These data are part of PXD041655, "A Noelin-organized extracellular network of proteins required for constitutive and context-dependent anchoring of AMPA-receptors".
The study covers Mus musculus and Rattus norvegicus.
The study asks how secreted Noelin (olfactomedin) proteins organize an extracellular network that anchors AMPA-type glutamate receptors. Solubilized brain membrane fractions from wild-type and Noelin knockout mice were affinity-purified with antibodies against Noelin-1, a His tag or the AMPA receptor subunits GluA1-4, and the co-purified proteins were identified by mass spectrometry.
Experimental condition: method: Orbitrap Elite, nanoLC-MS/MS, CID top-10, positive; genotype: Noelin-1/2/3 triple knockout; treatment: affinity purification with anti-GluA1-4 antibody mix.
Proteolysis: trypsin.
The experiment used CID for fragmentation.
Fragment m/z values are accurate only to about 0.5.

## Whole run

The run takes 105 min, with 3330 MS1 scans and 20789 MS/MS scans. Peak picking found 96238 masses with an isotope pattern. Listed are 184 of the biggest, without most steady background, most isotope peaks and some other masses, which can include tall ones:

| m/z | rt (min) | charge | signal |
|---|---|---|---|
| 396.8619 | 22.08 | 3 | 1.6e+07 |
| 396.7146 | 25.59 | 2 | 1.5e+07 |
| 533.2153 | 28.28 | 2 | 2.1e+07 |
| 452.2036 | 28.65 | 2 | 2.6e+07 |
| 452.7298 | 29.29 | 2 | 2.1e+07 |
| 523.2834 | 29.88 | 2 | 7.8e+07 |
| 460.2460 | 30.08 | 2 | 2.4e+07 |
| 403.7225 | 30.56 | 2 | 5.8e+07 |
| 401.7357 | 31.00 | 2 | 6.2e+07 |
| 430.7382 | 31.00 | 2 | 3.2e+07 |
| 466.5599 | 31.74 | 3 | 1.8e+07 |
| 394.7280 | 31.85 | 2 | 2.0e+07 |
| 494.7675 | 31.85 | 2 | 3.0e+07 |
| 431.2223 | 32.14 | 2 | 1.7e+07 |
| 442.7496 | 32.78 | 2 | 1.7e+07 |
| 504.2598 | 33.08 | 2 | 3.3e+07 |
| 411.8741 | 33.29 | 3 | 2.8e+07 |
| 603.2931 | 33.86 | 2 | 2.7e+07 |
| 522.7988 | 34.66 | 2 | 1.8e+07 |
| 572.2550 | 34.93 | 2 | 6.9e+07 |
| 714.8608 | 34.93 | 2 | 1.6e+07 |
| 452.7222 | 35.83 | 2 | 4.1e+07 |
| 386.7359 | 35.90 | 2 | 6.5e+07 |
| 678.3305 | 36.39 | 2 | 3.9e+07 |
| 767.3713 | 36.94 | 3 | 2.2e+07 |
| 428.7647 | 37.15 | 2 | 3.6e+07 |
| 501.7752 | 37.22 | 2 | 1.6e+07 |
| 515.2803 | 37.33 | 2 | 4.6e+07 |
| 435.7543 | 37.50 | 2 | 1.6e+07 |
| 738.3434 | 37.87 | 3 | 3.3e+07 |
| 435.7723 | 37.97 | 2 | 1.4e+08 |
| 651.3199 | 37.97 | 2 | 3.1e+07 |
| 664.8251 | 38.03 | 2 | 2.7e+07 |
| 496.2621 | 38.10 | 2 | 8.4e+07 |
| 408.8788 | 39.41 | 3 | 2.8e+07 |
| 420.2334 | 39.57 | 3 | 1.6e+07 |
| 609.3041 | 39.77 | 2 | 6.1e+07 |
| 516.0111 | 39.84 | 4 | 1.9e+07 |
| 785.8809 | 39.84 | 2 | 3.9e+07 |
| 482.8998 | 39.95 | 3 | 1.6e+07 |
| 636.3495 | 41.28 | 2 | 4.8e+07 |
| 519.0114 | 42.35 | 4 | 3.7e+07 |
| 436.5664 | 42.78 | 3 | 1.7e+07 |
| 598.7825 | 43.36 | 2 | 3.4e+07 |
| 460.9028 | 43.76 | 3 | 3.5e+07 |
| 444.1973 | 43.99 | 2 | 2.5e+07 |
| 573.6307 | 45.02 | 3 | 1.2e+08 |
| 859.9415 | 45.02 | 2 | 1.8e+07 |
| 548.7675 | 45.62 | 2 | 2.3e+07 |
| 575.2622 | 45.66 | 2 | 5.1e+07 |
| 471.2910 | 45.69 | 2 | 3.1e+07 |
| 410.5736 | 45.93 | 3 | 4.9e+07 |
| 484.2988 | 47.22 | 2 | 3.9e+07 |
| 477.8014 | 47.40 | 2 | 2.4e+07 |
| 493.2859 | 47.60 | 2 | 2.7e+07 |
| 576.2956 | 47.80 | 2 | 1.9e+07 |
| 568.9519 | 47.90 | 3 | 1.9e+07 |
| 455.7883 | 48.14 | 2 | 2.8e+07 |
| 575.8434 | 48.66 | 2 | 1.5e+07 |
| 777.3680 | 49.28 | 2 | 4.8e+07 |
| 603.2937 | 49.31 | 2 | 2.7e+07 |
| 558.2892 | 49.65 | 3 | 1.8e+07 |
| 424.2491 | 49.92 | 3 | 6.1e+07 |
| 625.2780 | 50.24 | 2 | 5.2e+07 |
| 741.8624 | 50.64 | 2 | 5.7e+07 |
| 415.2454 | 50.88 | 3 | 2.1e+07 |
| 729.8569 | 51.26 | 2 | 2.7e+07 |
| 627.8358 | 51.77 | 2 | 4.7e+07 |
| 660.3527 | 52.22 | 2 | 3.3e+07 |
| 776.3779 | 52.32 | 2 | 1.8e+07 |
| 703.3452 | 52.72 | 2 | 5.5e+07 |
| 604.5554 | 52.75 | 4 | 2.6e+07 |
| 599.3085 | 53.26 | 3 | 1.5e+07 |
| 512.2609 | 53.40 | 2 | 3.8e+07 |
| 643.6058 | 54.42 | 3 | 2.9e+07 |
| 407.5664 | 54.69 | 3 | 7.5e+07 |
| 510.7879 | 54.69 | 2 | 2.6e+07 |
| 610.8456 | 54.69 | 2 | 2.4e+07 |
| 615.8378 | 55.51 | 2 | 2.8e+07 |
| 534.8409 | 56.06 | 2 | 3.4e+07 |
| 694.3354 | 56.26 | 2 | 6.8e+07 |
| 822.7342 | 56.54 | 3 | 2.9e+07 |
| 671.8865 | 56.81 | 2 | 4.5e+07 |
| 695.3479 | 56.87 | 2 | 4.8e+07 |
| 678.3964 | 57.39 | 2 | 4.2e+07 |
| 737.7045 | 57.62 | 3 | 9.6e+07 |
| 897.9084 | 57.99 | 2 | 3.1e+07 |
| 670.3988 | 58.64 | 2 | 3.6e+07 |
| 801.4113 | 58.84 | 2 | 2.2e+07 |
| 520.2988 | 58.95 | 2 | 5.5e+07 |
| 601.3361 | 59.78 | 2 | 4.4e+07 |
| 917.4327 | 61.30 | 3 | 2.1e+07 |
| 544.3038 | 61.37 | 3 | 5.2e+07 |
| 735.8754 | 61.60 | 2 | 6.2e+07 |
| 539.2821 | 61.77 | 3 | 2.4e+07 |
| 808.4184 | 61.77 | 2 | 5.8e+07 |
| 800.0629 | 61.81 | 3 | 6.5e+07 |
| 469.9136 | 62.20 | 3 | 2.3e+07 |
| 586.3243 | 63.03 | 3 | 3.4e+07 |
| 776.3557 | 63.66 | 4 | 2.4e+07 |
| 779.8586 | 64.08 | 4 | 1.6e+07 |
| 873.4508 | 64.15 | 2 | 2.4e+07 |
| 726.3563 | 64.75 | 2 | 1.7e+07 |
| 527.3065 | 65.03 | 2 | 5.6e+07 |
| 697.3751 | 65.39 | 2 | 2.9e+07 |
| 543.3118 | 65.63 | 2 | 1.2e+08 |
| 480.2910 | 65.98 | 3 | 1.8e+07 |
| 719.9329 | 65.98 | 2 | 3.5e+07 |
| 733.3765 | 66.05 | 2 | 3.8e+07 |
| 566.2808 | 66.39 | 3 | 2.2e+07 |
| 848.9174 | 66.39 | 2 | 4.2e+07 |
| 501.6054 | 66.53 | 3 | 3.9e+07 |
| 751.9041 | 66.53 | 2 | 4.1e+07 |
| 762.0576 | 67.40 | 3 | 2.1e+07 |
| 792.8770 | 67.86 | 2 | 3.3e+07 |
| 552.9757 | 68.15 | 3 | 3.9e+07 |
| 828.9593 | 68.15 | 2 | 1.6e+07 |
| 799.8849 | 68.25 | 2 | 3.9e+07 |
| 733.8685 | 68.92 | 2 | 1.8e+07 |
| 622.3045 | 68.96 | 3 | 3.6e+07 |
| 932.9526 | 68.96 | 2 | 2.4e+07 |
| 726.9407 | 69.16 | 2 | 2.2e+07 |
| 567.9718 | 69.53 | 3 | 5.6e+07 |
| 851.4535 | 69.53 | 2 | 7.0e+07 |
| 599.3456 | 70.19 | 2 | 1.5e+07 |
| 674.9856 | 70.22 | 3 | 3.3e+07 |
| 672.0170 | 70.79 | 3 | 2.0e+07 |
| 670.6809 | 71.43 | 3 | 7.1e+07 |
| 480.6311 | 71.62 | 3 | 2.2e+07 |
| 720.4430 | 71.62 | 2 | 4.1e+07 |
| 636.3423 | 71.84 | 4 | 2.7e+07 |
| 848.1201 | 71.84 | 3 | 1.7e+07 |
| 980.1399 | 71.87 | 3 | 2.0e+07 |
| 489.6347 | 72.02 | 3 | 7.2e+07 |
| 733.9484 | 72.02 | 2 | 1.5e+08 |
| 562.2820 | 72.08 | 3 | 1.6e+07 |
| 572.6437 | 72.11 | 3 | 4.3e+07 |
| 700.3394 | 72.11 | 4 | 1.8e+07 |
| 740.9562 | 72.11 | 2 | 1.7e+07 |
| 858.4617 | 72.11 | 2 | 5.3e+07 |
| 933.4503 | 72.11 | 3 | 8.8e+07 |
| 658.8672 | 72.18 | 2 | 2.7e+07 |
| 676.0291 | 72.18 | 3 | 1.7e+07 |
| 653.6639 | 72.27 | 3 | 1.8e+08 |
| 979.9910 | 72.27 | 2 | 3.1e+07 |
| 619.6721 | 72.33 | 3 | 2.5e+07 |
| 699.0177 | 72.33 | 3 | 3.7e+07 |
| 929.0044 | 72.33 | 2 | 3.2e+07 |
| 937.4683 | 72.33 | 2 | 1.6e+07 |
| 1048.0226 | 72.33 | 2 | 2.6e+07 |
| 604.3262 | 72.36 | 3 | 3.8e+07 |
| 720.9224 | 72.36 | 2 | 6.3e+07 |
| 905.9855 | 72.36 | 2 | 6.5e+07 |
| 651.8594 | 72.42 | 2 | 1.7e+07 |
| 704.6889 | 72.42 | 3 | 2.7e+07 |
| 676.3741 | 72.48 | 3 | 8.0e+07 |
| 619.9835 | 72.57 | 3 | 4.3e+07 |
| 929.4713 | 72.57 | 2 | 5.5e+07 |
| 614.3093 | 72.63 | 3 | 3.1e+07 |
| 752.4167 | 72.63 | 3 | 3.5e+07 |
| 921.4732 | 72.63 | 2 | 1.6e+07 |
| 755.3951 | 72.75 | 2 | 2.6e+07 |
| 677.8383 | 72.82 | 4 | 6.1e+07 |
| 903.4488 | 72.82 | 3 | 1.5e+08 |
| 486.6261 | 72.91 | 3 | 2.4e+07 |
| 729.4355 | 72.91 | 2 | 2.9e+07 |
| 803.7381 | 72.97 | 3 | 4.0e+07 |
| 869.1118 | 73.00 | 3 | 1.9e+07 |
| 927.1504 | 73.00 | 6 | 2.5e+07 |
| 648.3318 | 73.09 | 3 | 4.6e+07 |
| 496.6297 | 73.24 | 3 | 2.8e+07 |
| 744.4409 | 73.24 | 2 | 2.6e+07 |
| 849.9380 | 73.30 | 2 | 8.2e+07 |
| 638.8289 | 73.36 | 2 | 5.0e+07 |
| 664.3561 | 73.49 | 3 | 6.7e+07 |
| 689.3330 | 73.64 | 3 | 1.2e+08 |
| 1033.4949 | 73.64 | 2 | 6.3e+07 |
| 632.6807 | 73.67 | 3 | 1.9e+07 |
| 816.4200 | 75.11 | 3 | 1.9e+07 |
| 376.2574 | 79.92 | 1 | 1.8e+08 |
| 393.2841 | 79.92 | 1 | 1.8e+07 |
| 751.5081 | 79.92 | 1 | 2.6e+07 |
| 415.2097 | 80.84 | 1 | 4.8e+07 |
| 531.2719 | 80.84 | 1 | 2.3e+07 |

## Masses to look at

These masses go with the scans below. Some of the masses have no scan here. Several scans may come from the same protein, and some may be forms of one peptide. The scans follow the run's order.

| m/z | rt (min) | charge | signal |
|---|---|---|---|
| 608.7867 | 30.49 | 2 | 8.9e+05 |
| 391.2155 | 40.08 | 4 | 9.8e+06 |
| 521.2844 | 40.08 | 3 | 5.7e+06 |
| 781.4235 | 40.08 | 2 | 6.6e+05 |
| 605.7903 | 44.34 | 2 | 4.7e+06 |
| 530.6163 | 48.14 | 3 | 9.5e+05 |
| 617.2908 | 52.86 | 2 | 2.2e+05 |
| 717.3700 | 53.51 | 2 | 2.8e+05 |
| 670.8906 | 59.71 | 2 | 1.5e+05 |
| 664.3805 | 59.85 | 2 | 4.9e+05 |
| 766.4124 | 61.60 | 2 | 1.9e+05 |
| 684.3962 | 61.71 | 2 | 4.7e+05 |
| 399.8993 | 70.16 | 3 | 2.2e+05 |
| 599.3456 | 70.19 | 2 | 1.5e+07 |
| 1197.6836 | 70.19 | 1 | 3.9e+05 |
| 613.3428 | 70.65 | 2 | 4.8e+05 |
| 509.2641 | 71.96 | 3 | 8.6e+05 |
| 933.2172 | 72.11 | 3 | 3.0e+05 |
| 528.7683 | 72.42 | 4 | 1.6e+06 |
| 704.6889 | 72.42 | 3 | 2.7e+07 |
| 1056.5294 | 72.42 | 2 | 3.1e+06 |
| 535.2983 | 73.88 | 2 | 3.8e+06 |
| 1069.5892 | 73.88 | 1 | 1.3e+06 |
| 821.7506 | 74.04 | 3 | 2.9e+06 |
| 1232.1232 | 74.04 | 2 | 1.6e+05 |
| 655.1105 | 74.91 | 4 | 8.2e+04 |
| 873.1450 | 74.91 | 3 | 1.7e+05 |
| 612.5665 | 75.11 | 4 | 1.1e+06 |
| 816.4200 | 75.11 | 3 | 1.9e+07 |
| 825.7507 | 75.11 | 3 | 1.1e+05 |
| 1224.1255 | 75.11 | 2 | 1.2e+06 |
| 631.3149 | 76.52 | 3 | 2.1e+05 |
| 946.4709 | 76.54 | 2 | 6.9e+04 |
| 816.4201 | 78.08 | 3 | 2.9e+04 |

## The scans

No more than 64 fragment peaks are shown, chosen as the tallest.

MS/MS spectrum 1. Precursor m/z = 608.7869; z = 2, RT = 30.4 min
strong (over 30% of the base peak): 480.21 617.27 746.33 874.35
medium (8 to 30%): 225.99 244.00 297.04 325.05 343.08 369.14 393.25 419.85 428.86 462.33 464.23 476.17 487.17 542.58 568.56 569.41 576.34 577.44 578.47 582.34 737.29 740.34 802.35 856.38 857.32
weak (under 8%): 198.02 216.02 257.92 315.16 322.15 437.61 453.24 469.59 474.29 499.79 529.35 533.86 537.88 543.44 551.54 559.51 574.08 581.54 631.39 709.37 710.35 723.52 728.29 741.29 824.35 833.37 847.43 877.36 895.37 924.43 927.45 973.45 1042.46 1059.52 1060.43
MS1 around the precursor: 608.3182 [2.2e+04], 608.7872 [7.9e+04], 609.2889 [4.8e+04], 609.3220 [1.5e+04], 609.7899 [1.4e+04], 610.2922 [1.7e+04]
Top hit: [+27.9949]-NTVQEHSAFR - favoured; NT[+27.9949]VQEHSAFR - outside chance
Ion assignments, taking the likeliest candidate:
216.02 a2
225.99 b2-H2O
244.00 b2
315.16 a3
322.15 y2
325.05 b3-H2O
343.08 b3
369.14 b6(2+)
393.25 y3
428.86 y7-H2O(2+)
453.24 b4-H2O
480.21 y4
487.17 y8(2+)
537.88 y9(2+)
617.27 y5
709.37 a6
728.29 y6-H2O
737.29 b6
746.33 y6
824.35 b7
856.38 y7-H2O
857.32 y7-NH3
874.35 y7
877.36 b8-H2O
895.37 b8
973.45 y8
1042.46 b9

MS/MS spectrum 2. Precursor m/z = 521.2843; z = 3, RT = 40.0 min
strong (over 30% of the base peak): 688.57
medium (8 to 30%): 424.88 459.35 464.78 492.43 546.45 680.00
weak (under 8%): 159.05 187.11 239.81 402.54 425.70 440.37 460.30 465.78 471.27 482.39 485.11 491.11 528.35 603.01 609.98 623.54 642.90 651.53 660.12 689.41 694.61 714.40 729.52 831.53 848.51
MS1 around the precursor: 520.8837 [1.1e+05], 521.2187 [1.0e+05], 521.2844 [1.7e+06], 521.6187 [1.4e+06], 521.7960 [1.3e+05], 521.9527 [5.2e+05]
Top hit: SVGNIKDIQEFRR - secure
Ion assignments:
159.05 a2
239.81 y3(2+)
424.88 y6(2+)
440.37 y10(3+)
459.35 y11(3+)
482.39 y7(2+)
492.43 y12(3+)
546.45 y8(2+)
603.01 y9(2+)
660.12 y10(2+)
688.57 y11(2+)
714.40 b7
848.51 y6

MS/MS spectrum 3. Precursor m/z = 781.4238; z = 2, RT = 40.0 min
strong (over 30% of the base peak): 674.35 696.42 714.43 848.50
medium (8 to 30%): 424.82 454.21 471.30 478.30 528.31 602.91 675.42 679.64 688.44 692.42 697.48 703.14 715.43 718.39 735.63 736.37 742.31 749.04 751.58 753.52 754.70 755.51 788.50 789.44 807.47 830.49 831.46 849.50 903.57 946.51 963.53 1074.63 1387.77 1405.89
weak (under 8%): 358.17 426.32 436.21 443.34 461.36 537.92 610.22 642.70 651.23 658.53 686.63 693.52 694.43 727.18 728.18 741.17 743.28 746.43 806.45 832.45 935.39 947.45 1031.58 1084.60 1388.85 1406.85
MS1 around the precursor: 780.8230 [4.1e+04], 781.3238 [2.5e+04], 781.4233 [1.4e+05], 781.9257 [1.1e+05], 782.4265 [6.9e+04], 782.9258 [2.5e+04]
The same neutral mass as scan 2, in a different charge state and at about the same time. Recurring here: that scan's b7, y6, y6(2+), y9(2+) and y11(2+).
Top hit: SVGNIKDIQEFRR - secure
Ion assignments:
358.17 b4
424.82 y6(2+)
443.34 a5
454.21 b5-NH3
461.36 y3-NH3
471.30 b5
478.30 y3
602.91 y9(2+)
688.44 y11(2+)
696.42 b7-H2O
697.48 b7-H2O+i
714.43 b7
715.43 b7+i
718.39 y5-NH3
830.49 y6-H2O
831.46 y6-NH3
832.45 y6-NH3+i
848.50 y6
849.50 y6+i
946.51 y7-NH3
947.45 y7-NH3+i
963.53 y7
1074.63 y8-NH3
1084.60 b10
1387.77 b12
1388.85 b12+i

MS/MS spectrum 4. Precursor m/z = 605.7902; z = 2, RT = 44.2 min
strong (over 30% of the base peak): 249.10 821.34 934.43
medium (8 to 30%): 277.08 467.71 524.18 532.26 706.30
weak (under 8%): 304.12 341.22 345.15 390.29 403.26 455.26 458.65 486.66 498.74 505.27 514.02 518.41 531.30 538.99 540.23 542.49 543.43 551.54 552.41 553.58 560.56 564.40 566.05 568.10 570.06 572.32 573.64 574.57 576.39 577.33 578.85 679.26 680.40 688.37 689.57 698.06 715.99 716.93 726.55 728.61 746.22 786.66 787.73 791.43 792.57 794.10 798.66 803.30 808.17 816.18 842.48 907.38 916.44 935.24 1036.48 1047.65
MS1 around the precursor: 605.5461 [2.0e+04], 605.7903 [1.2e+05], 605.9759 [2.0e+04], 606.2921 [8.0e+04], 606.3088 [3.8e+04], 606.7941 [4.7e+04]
Top hit: YLIDC[+71.0371]EVER - probable
Ion assignments:
249.10 a2
277.08 b2
304.12 y2
390.29 b3
403.26 y3
467.71 y7(2+)
505.27 b4
524.18 y8(2+)
532.26 y4
679.26 b5
688.37 y5-H2O
706.30 y5
803.30 y6-H2O
821.34 y6
907.38 b7
916.44 y7-H2O
934.43 y7
935.24 y7+i
1036.48 b8

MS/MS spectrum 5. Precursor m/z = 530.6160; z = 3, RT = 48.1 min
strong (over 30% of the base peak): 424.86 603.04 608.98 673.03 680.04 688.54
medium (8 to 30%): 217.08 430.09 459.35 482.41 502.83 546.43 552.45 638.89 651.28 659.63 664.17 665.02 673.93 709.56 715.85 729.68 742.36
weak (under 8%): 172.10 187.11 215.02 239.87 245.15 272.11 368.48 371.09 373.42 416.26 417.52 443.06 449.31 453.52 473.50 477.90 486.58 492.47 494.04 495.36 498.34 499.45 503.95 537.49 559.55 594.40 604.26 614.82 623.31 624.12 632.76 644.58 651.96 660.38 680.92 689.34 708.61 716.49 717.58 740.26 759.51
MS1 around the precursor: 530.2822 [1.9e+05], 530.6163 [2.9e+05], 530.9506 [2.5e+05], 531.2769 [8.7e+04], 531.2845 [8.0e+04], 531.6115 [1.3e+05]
Top hit: [+27.9949]-SVGNIKDIQEFRR - uncertain; S[+27.9949]VGNIKDIQEFRR - uncertain
Ion assignments, taking the likeliest candidate:
187.11 a2
215.02 b2
272.11 b3
424.86 y6(2+)
459.35 y11(3+)
482.41 y7(2+)
546.43 y8(2+)
603.04 y9(2+)
688.54 y11(2+)
742.36 b7

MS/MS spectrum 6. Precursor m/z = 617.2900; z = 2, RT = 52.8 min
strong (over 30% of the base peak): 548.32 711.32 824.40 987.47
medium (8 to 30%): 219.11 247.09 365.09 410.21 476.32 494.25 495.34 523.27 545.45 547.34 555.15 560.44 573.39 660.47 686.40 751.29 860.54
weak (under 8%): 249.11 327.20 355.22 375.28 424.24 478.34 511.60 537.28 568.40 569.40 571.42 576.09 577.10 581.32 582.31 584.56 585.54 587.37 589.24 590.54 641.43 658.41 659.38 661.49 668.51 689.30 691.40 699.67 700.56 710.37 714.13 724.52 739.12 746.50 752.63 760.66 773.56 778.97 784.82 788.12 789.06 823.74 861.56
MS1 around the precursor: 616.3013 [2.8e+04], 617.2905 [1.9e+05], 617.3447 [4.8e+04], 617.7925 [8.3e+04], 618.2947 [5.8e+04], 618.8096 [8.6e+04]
Top hit: FVYLYDT[+27.9949]ER - probable
Ion assignments:
219.11 a2
247.09 b2
410.21 b3
494.25 y7(2+)
523.27 b4
548.32 y4
658.41 a5
686.40 b5
711.32 y5
824.40 y6
987.47 y7

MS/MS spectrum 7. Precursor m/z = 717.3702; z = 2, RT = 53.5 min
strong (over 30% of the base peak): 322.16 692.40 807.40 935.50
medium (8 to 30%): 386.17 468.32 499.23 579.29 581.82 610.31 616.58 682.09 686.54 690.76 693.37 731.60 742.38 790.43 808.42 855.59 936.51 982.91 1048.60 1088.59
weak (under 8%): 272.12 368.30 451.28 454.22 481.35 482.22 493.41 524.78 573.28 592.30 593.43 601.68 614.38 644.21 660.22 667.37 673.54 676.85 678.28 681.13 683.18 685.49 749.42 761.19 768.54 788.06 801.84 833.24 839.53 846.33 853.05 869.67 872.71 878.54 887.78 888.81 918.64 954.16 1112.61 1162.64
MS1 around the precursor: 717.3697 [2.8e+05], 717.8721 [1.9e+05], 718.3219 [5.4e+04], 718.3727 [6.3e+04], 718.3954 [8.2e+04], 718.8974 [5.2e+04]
Top hit: [+27.9949]-SVGNIKDIQEFR - uncertain; S[+27.9949]VGNIKDIQEFR - outside chance
Ion assignments, taking the likeliest candidate:
272.12 b3
322.16 y2
368.30 b4-H2O
386.17 b4
451.28 y3
468.32 y7(2+)
481.35 b5-H2O
482.22 b5-NH3
499.23 b5
524.78 y8(2+)
579.29 y4
581.82 y9(2+)
610.31 b6-NH3 or y10(2+)
692.40 y5
693.37 y5+i
742.38 b7
790.43 y6-NH3
807.40 y6
808.42 y6+i
855.59 b8
935.50 y7
936.51 y7+i
1048.60 y8
1112.61 b10
1162.64 y9

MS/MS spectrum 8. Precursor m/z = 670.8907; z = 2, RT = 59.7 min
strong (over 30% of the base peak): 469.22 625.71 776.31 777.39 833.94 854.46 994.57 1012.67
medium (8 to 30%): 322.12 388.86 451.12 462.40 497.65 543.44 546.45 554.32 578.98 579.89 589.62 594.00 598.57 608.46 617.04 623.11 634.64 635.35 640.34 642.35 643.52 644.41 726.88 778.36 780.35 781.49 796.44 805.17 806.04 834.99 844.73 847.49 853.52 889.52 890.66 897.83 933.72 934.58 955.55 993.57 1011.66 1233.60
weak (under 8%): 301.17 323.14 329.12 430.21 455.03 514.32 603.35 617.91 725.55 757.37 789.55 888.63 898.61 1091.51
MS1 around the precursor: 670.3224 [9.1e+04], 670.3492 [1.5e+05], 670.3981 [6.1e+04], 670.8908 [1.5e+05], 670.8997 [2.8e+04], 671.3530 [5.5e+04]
Top hit: GSALGTPVN[+0.9840]LAVLK - secure
Ion assignments:
301.17 a4
329.12 b4
430.21 y4
469.22 b6-H2O
543.44 y5
640.34 y6-H2O
642.35 y13(2+)
757.37 y7
780.35 b9-H2O
781.49 b9-NH3
854.46 y8
955.55 y9
1012.67 y10

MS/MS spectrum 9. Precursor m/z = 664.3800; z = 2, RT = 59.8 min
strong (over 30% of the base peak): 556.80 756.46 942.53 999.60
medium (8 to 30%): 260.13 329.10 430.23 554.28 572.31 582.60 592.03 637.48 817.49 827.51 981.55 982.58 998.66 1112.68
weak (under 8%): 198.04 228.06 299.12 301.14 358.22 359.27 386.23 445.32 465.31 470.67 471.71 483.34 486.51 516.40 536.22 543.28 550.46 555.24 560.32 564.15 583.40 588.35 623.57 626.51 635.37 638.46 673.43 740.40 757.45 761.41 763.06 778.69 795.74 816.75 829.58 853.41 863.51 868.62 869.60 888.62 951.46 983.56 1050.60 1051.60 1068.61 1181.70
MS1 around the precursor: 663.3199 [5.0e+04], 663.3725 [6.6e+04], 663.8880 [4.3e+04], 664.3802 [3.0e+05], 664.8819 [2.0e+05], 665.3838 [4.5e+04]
Top hit: GSALGN[+0.9840]AVNLAVLK - secure
Ion assignments:
198.04 b3-H2O
260.13 y2
301.14 a4
329.10 b4
358.22 a5
359.27 y3
386.23 b5
430.23 y4
483.34 b6-H2O
543.28 y5
554.28 b7-H2O
556.80 y11(2+)
572.31 b7
756.46 y7
827.51 y8
942.53 y9
951.46 b11-H2O
981.55 y10-H2O
982.58 y10-NH3
983.56 y10-NH3+i
999.60 y10
1050.60 b12-H2O
1051.60 b12-NH3
1068.61 b12
1112.68 y11
1181.70 b13

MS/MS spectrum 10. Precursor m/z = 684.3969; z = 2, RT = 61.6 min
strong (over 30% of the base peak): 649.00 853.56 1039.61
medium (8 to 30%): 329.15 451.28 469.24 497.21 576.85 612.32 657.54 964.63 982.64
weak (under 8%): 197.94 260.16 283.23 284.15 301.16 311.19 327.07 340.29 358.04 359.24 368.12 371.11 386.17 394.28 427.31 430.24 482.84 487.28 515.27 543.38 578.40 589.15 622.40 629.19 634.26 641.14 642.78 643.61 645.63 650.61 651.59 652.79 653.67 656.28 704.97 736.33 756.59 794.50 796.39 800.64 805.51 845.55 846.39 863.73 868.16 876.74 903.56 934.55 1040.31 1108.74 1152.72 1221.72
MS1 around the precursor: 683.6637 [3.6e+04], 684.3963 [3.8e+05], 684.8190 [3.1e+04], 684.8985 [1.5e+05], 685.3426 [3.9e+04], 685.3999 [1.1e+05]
Relative to scan 8, the neutral mass is about 27.01 Da heavier. The peaks in common include that scan's b4, y4 and y5. Shifted by that mass: that scan's y9 to 982.64, y10 to 1039.61.
Top hit: GSALGT[+27.9949]PVNLAVLK - probable
Ion assignments:
260.16 y2
301.16 a4
311.19 b4-H2O
329.15 b4
359.24 y3
368.12 b5-H2O
386.17 b5
427.31 y8(2+)
430.24 y4
487.28 a6
497.21 b6-H2O
515.27 b6
543.38 y5
576.85 y11(2+)
612.32 b7
657.54 y6
756.59 y7
853.56 y8
964.63 y9-H2O
982.64 y9
1039.61 y10
1108.74 b12
1152.72 y11
1221.72 b13

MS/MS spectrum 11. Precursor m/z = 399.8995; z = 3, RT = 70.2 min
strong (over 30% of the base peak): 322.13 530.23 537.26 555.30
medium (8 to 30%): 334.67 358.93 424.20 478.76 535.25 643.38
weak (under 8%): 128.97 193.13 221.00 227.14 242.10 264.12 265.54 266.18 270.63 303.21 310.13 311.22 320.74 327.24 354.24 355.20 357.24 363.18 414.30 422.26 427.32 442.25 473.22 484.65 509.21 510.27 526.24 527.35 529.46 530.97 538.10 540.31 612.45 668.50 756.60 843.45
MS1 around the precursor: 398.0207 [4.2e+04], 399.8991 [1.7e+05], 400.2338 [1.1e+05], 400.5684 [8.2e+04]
Top hit: GAILSLLGYYK - secure
Ion assignments:
128.97 b2
265.54 y4(2+)
310.13 y2
322.13 y5(2+)
334.67 b7(2+)
355.20 b4
363.18 b8(2+)
422.26 y7(2+)
424.20 b5-H2O
442.25 b5
473.22 y3
478.76 y8(2+)
530.23 y4
535.25 y9(2+)
537.26 b6-H2O
538.10 b6-H2O+i
555.30 b6
643.38 y5
668.50 b7
843.45 y7

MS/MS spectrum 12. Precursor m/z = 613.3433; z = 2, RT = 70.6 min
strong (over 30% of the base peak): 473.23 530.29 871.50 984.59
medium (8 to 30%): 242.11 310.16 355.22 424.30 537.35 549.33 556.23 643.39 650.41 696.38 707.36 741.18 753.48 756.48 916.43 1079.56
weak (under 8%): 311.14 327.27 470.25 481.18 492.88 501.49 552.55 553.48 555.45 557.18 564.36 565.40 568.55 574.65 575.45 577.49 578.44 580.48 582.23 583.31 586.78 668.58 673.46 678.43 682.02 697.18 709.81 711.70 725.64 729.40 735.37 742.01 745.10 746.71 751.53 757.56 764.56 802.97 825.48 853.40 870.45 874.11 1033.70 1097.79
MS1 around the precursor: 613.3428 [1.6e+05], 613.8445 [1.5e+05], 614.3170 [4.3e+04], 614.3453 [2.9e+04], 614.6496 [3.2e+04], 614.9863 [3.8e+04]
Compared with scan 11, this peptide measures about 28.00 Da heavier. Shared peaks include scan 11's b4, y2, y3, y4 and y5. Moved by the same mass, divided by the ion's charge: that scan's b5 to 470.25, b6 to 583.31, b7 to 696.38, y7 to 871.50, y8(2+) to 492.88.
Top hit: GAILS[+27.9949]LLGYYK - probable
Ion assignments:
242.11 b3
310.16 y2
327.27 a4
355.22 b4
470.25 b5
473.23 y3
492.88 y8(2+)
530.29 y4
549.33 y9(2+)
583.31 b6
643.39 y5
678.43 b7-H2O
696.38 b7
697.18 b7+i
735.37 b8-H2O
753.48 b8
756.48 y6
757.56 y6+i
853.40 y7-H2O
871.50 y7
916.43 b9
984.59 y8
1079.56 b10

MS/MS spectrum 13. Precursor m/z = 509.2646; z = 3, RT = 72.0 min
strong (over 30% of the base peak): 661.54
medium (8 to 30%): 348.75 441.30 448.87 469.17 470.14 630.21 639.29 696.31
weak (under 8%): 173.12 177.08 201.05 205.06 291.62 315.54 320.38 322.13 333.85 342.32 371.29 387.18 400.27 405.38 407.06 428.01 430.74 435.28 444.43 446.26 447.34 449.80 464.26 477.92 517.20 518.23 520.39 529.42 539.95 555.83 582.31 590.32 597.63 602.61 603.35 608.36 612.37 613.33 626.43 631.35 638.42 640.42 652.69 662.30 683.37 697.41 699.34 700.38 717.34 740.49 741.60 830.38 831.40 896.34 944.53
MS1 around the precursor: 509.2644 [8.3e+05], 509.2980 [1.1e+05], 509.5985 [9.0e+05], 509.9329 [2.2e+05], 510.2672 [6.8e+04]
Top hit: GFPNTISIGGLFM[+15.9949]R - secure
Ion assignments:
177.08 a2
205.06 b2
322.13 y2
348.75 y6(2+)
405.38 y7(2+)
435.28 b9-H2O(2+)
448.87 y8(2+)
469.17 y3
470.14 y3+i
529.42 b11(2+)
555.83 y10(2+)
582.31 y4
612.37 b6-H2O
630.21 b6
631.35 b6+i
639.29 y5
640.42 y5+i
661.54 y12(2+)
696.31 y6
697.41 y6+i
699.34 b7-H2O
700.38 b7-H2O+i
717.34 b7
830.38 b8
896.34 y8

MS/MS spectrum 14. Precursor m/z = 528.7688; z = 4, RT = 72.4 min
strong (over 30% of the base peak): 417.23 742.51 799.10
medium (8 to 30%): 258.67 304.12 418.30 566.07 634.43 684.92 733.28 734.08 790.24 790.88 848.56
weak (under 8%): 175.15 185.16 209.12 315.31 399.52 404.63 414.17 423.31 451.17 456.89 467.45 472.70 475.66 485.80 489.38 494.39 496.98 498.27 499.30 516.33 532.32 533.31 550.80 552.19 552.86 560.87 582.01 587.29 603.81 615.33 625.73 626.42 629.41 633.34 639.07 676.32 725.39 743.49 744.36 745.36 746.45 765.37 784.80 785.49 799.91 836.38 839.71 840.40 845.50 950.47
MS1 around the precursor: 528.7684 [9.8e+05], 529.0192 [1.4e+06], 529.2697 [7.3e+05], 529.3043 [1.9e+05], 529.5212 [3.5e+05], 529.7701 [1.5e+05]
Top hit: GYHYMLANLGFTDIVLER - secure
Ion assignments:
175.15 y1
258.67 y4(2+)
304.12 y2
417.23 y3
418.30 y3+i
498.27 y4-H2O
516.33 y4
532.32 b9(2+)
560.87 b10(2+)
582.01 y10(2+)
629.41 y5
634.43 b11(2+)
684.92 b12(2+)
733.28 b13-H2O(2+)
742.51 b13(2+)
744.36 y6
745.36 y6+i
765.37 b6
790.24 b14-H2O(2+) or b14-NH3(2+)
799.10 b14(2+)
836.38 b7
845.50 y7
848.56 b15(2+)
950.47 b8

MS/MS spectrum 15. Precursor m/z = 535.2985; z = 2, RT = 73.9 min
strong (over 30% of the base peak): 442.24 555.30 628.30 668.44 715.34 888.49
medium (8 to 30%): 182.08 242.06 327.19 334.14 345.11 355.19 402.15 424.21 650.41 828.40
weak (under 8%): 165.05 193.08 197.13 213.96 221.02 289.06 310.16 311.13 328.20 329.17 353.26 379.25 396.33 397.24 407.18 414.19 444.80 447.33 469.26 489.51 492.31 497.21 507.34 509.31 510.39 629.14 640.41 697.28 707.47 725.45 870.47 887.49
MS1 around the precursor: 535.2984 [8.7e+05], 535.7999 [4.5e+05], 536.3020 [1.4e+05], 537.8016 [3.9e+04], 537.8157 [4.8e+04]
Relative to scan 11, this peptide measures about 128.09 Da lighter. The peaks in common include that scan's b4, b5, b6 and b7. Moved by the same mass: that scan's y2 to 182.08 (y1 here), y3 to 345.11 (y2 here), y4 to 402.15 (y3 here), y7 to 715.34 (y6 here).
Top hit: GAILSLLGYY - secure
Ion assignments:
182.08 y1
242.06 b3
327.19 a4 or y2-H2O
345.11 y2
355.19 b4
402.15 y3
414.19 a5
424.21 b5-H2O
442.24 b5
497.21 y4-H2O
555.30 b6
628.30 y5
629.14 y5+i
650.41 b7-H2O
668.44 b7
715.34 y6
725.45 b8
828.40 y7
870.47 b9-H2O
888.49 b9

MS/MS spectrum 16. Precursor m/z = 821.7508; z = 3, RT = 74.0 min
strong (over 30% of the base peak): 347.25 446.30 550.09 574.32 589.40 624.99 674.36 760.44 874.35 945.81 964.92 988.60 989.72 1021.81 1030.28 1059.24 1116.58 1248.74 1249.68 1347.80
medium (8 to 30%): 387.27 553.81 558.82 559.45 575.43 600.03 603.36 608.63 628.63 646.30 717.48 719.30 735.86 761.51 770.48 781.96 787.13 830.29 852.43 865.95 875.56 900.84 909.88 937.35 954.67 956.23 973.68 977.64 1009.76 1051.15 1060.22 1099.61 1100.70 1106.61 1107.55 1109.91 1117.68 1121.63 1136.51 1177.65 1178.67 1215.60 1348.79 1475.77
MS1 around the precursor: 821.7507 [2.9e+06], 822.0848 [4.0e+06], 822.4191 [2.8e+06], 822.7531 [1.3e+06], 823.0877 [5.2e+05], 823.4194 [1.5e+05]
Top hit: GFSILQAIM[+15.9949]EAAVQNNWQVTAR - secure
Ion assignments:
347.25 y3
387.27 b4-H2O
446.30 y4
558.82 y9(2+)
574.32 y5
575.43 y5+i
589.40 b11(2+)
608.63 y10(2+)
624.99 b12(2+)
646.30 b6
674.36 b13(2+)
717.48 b7
760.44 y6
761.51 y6+i
852.43 b16(2+)
874.35 y7 or y15(2+)
909.88 y16(2+)
945.81 b17(2+)
973.68 y17(2+)
977.64 b9
988.60 y8
989.72 y8+i
1009.76 b18(2+)
1030.28 y18(2+)
1059.24 b19(2+)
1099.61 y9-NH3
1100.70 y9-NH3+i
1106.61 b10
1109.91 b20(2+)
1116.58 y9
1117.68 y9+i
1177.65 b11
1178.67 b11+i
1215.60 y10
1248.74 b12
1249.68 b12+i
1347.80 b13
1348.79 b13+i
1475.77 b14

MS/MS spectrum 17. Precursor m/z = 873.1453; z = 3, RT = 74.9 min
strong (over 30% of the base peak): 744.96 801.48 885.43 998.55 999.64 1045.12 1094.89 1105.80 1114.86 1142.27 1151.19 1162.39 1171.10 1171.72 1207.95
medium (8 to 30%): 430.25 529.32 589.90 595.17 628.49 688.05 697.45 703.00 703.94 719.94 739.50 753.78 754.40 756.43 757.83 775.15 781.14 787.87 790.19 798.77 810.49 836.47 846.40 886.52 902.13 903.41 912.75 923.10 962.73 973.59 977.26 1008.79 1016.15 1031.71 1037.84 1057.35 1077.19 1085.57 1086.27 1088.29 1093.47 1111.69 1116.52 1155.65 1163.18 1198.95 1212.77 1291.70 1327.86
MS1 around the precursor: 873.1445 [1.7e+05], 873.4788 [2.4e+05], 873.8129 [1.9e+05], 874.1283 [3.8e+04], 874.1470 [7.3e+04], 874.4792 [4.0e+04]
Top hit: YLIDC[+57.0215]EVERINTILEQVVILGK - secure
Ion assignments:
430.25 y4
529.32 y5
589.90 b9(2+)
628.49 y6
744.96 b12-H2O(2+)
753.78 b12(2+)
756.43 y7
798.77 y14(2+)
801.48 b13-H2O(2+)
810.49 b13(2+)
885.43 y8
886.52 y8+i
912.75 y16(2+)
977.26 y17(2+)
998.55 y9
999.64 y9+i
1045.12 b17(2+)
1057.35 y18(2+)
1085.57 b18-H2O(2+)
1094.89 b18(2+)
1111.69 y10
1114.86 y19(2+)
1142.27 b19-H2O(2+)
1151.19 b19(2+)
1171.10 y20(2+)
1207.95 b20(2+)
1212.77 y11
1291.70 b10

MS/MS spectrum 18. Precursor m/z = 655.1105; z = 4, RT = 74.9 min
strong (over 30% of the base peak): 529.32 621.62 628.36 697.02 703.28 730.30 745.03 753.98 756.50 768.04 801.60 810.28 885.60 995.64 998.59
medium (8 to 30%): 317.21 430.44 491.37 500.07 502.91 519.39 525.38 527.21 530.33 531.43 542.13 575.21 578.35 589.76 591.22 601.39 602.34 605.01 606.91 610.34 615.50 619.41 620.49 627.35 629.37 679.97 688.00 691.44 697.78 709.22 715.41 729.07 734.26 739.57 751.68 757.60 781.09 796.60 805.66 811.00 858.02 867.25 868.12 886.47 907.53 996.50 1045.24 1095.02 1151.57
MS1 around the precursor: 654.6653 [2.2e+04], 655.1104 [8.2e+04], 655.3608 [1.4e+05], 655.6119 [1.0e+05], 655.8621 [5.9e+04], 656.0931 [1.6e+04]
Same neutral mass as scan 17, in a different charge state and at about the same time. The peaks in common include that scan's b17(2+), b18(2+), b19(2+), y5, y6, y7, y8 and y9.
Top hit: YLIDC[+57.0215]EVERINTILEQVVILGK - secure
Ion assignments:
317.21 y3
529.32 y5
530.33 y5+i
589.76 b9(2+)
606.91 y11(2+)
628.36 y6
629.37 y6+i
703.28 b11(2+)
745.03 b12-H2O(2+)
753.98 b12(2+)
756.50 y7
757.60 y7+i
801.60 b13-H2O(2+)
810.28 b13(2+)
858.02 b14-H2O(2+)
867.25 b14(2+)
885.60 y8
886.47 y8+i
995.64 b16(2+)
998.59 y9
1045.24 b17(2+)
1095.02 b18(2+)
1151.57 b19(2+)

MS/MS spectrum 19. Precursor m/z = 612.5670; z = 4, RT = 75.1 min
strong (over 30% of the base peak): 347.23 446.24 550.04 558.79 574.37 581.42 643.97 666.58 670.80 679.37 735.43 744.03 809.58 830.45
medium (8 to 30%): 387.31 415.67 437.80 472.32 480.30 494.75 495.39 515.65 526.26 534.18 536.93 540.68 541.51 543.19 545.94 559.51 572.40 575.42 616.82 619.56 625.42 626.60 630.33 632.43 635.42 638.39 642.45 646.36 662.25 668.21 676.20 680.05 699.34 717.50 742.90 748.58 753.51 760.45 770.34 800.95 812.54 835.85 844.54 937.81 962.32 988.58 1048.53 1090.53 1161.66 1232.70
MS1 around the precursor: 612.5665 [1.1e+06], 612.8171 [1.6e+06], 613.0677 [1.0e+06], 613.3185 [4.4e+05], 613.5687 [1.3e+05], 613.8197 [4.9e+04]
Relative to scan 16, the neutral mass is about 15.99 Da lighter. The peaks in common include scan 16's b6, b7, y3, y4, y5, y6, y8 and y9(2+). Shifted by that mass, divided by the ion's charge: scan 16's b10 to 1090.53, b11 to 1161.66, b11(2+) to 581.42, b12 to 1232.70, b12(2+) to 616.82.
Top hit: GFSILQAIMEAAVQNNWQVTAR - secure
Ion assignments:
347.23 y3
437.80 y7(2+)
446.24 y4
494.75 y8(2+)
558.79 y9(2+)
572.40 b11-H2O(2+)
574.37 y5
575.42 y5+i
581.42 b11(2+)
616.82 b12(2+)
643.97 y11(2+)
646.36 b6
666.58 b13(2+)
679.37 y12(2+)
699.34 b7-H2O
717.50 b7
744.03 y13(2+)
760.45 y6
809.58 y14(2+)
830.45 b8
844.54 b16(2+)
937.81 b17(2+)
988.58 y8
1090.53 b10
1161.66 b11
1232.70 b12

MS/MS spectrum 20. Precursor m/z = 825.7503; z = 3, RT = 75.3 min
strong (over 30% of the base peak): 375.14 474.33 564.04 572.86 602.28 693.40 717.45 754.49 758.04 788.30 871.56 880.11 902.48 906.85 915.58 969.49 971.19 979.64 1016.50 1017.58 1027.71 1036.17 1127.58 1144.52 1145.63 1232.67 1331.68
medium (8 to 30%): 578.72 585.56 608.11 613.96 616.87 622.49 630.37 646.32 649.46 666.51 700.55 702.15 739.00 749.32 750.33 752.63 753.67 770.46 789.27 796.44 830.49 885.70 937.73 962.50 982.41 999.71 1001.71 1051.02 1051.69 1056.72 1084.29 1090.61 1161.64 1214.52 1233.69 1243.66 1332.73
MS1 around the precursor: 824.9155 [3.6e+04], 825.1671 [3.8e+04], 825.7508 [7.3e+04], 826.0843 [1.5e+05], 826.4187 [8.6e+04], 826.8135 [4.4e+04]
Against scan 19, this peptide measures about 27.99 Da heavier. Shared peaks include that scan's b7, b8, b10, b11, b12, b12(2+), b13(2+) and b17(2+). Shifted by that mass: that scan's y3 to 375.14, y4 to 474.33, y5 to 602.28, y6 to 788.30, y8 to 1016.50.
Top hit: GFSILQAIMEAAVQNNWQVT[+27.9949]AR - probable
Ion assignments:
375.14 y3
474.33 y4
602.28 y5
616.87 b12(2+)
622.49 y10(2+)
646.32 b6
666.51 b13(2+)
693.40 y12(2+)
717.45 b7
758.04 y13(2+)
770.46 y6-H2O
788.30 y6
789.27 y6+i
830.49 b8
880.11 y15(2+)
902.48 y7
915.58 y16(2+)
937.73 b17(2+)
979.64 y17(2+)
1001.71 b18(2+)
1016.50 y8
1017.58 y8+i
1036.17 y18(2+)
1051.02 b19(2+)
1090.61 b10
1144.52 y9
1145.63 y9+i
1161.64 b11
1232.67 b12
1233.69 b12+i
1243.66 y10
1331.68 b13
1332.73 b13+i

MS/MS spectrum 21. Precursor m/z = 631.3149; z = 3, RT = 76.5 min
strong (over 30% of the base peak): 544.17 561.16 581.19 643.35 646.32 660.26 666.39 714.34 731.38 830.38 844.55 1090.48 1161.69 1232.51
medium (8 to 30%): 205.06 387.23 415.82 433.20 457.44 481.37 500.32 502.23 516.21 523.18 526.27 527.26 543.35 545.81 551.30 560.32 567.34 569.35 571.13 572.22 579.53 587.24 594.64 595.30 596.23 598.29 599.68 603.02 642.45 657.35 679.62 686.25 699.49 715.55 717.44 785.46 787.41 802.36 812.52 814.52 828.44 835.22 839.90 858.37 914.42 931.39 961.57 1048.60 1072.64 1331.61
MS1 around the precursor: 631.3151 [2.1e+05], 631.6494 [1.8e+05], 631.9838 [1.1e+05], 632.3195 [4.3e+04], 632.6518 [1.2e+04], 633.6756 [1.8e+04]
Compared with scan 19, the neutral mass is about 555.32 Da lighter. The peaks in common include scan 19's b7, b8, b10, b11, b11(2+), b12, b13(2+) and b16(2+). Shifted by that mass: that scan's y8 to 433.20 (y3 here).
Top hit: GFSILQAIMEAAVQNNW - secure
Ion assignments:
205.06 y1 or b2
387.23 b4-H2O
415.82 b8(2+)
433.20 y3
481.37 b9(2+)
500.32 b5-H2O
544.17 y4-NH3
545.81 b10(2+)
561.16 y4
581.19 b11(2+)
646.32 b6
657.35 b13-H2O(2+)
660.26 y5
666.39 b13(2+)
717.44 b7
731.38 y6
787.41 b15(2+)
802.36 y7
830.38 b8
844.55 b16(2+)
931.39 y8
961.57 b9
1090.48 b10
1161.69 b11
1232.51 b12
1331.61 b13

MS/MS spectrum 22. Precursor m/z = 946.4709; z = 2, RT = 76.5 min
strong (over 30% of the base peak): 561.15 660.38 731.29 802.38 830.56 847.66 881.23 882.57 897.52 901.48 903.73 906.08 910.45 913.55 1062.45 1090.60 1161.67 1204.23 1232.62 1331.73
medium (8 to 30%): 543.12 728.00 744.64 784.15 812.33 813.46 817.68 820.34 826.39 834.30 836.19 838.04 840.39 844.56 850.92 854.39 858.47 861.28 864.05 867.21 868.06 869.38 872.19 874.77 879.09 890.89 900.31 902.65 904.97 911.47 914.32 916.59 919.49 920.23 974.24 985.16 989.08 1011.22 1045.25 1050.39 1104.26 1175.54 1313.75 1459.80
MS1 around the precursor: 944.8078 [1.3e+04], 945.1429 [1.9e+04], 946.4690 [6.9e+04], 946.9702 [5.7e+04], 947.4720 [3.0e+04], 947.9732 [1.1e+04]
The same neutral mass as scan 21, in a different charge state and at about the same time. The peaks in common include scan 21's b10, b11, b12, b13, y4, y5, y6 and y7.
Top hit: GFSILQAIMEAAVQNNW - probable
Ion assignments:
561.15 y4
660.38 y5
731.29 y6
802.38 y7
830.56 b8
1062.45 y9
1090.60 b10
1161.67 b11
1175.54 y10
1232.62 b12
1313.75 b13-H2O
1331.73 b13
1459.80 b14

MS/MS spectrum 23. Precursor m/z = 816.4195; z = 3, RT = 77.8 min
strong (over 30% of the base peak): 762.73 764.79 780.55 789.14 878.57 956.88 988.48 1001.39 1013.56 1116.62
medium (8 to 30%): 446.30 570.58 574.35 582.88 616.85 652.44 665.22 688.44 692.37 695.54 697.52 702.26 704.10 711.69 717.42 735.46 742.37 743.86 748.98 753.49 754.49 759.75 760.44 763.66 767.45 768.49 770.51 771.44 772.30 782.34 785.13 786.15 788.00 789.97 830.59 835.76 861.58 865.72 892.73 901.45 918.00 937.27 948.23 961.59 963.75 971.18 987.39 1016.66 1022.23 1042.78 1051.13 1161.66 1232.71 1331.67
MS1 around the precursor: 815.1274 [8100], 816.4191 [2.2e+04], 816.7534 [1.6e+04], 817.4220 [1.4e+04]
Same neutral mass as scan 19, in a different charge state, but 3 min later. Shared peaks include scan 19's b11, b12, b12(2+), y4, y5, y6, y8 and y13(2+).
Top hit: GFSILQAIMEAAVQNNWQVTAR - secure
Ion assignments:
446.30 y4
574.35 y5
616.85 b12(2+)
717.42 b7
743.86 y13(2+)
760.44 y6
830.59 b8
901.45 y16(2+)
961.59 b9
988.48 y8
1001.39 b18(2+)
1022.23 y18(2+)
1051.13 b19(2+)
1116.62 y9
1161.66 b11
1232.71 b12
1331.67 b13

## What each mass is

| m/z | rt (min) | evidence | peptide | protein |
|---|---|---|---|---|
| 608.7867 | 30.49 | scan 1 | [+27.9949]-NTVQEHSAFR (site uncertain) | Gria3 |
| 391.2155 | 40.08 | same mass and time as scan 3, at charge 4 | SVGNIKDIQEFRR | Gria3 |
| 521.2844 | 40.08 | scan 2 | SVGNIKDIQEFRR | Gria3 |
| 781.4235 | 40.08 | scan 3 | SVGNIKDIQEFRR | Gria3 |
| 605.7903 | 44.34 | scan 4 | YLIDC[+71.0371]EVER | Gria3 |
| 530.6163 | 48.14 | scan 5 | [+27.9949]-SVGNIKDIQEFRR (site uncertain) | Gria3 |
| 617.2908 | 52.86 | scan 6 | FVYLYDT[+27.9949]ER | Gria3 |
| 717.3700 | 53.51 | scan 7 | [+27.9949]-SVGNIKDIQEFR (site uncertain) | Gria3 |
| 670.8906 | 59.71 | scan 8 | GSALGTPVN[+0.9840]LAVLK | a variant or close relative of Gria3 |
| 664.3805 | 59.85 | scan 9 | GSALGN[+0.9840]AVNLAVLK | a variant or close relative of Gria3 |
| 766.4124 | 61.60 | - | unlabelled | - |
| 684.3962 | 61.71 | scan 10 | GSALGT[+27.9949]PVNLAVLK | a variant or close relative of Gria3 |
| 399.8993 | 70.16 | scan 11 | GAILSLLGYYK | Gria3 |
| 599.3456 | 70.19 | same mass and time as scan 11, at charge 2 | GAILSLLGYYK | Gria3 |
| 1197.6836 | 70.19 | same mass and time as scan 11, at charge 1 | GAILSLLGYYK | Gria3 |
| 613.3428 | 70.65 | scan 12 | GAILS[+27.9949]LLGYYK | Gria3 |
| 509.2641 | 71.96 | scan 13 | GFPNTISIGGLFM[+15.9949]R | Gria3 |
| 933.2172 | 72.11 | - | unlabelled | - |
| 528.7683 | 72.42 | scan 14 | GYHYMLANLGFTDIVLER | Gria3 |
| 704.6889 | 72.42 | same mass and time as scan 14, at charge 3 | GYHYMLANLGFTDIVLER | Gria3 |
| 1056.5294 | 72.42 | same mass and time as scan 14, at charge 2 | GYHYMLANLGFTDIVLER | Gria3 |
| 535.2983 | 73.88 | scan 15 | GAILSLLGYY | Gria3 |
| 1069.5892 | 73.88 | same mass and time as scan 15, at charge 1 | GAILSLLGYY | Gria3 |
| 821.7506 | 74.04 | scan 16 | GFSILQAIM[+15.9949]EAAVQNNWQVTAR | Gria3 |
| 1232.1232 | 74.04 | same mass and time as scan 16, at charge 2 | GFSILQAIM[+15.9949]EAAVQNNWQVTAR | Gria3 |
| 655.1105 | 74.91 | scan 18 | YLIDC[+57.0215]EVERINTILEQVVILGK | Gria3 |
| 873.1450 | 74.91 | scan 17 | YLIDC[+57.0215]EVERINTILEQVVILGK | Gria3 |
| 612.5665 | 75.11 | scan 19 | GFSILQAIMEAAVQNNWQVTAR | Gria3 |
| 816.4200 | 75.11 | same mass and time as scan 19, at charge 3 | GFSILQAIMEAAVQNNWQVTAR | Gria3 |
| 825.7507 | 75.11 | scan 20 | GFSILQAIMEAAVQNNWQVT[+27.9949]AR | Gria3 |
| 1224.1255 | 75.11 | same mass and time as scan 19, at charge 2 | GFSILQAIMEAAVQNNWQVTAR | Gria3 |
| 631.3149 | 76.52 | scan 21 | GFSILQAIMEAAVQNNW | Gria3 |
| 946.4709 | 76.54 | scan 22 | GFSILQAIMEAAVQNNW | Gria3 |
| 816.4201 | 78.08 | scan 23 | GFSILQAIMEAAVQNNWQVTAR | Gria3 |

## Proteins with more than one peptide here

- Scans 1, 2, 3, 4, 5, 6, 7, 8, 9, 10, 11, 12, 13, 14, 15, 16, 17, 18, 19, 20, 21, 22 and 23: 14 peptides of Glutamate receptor 3 (Gria3, Q9Z2W9) or of its close relatives.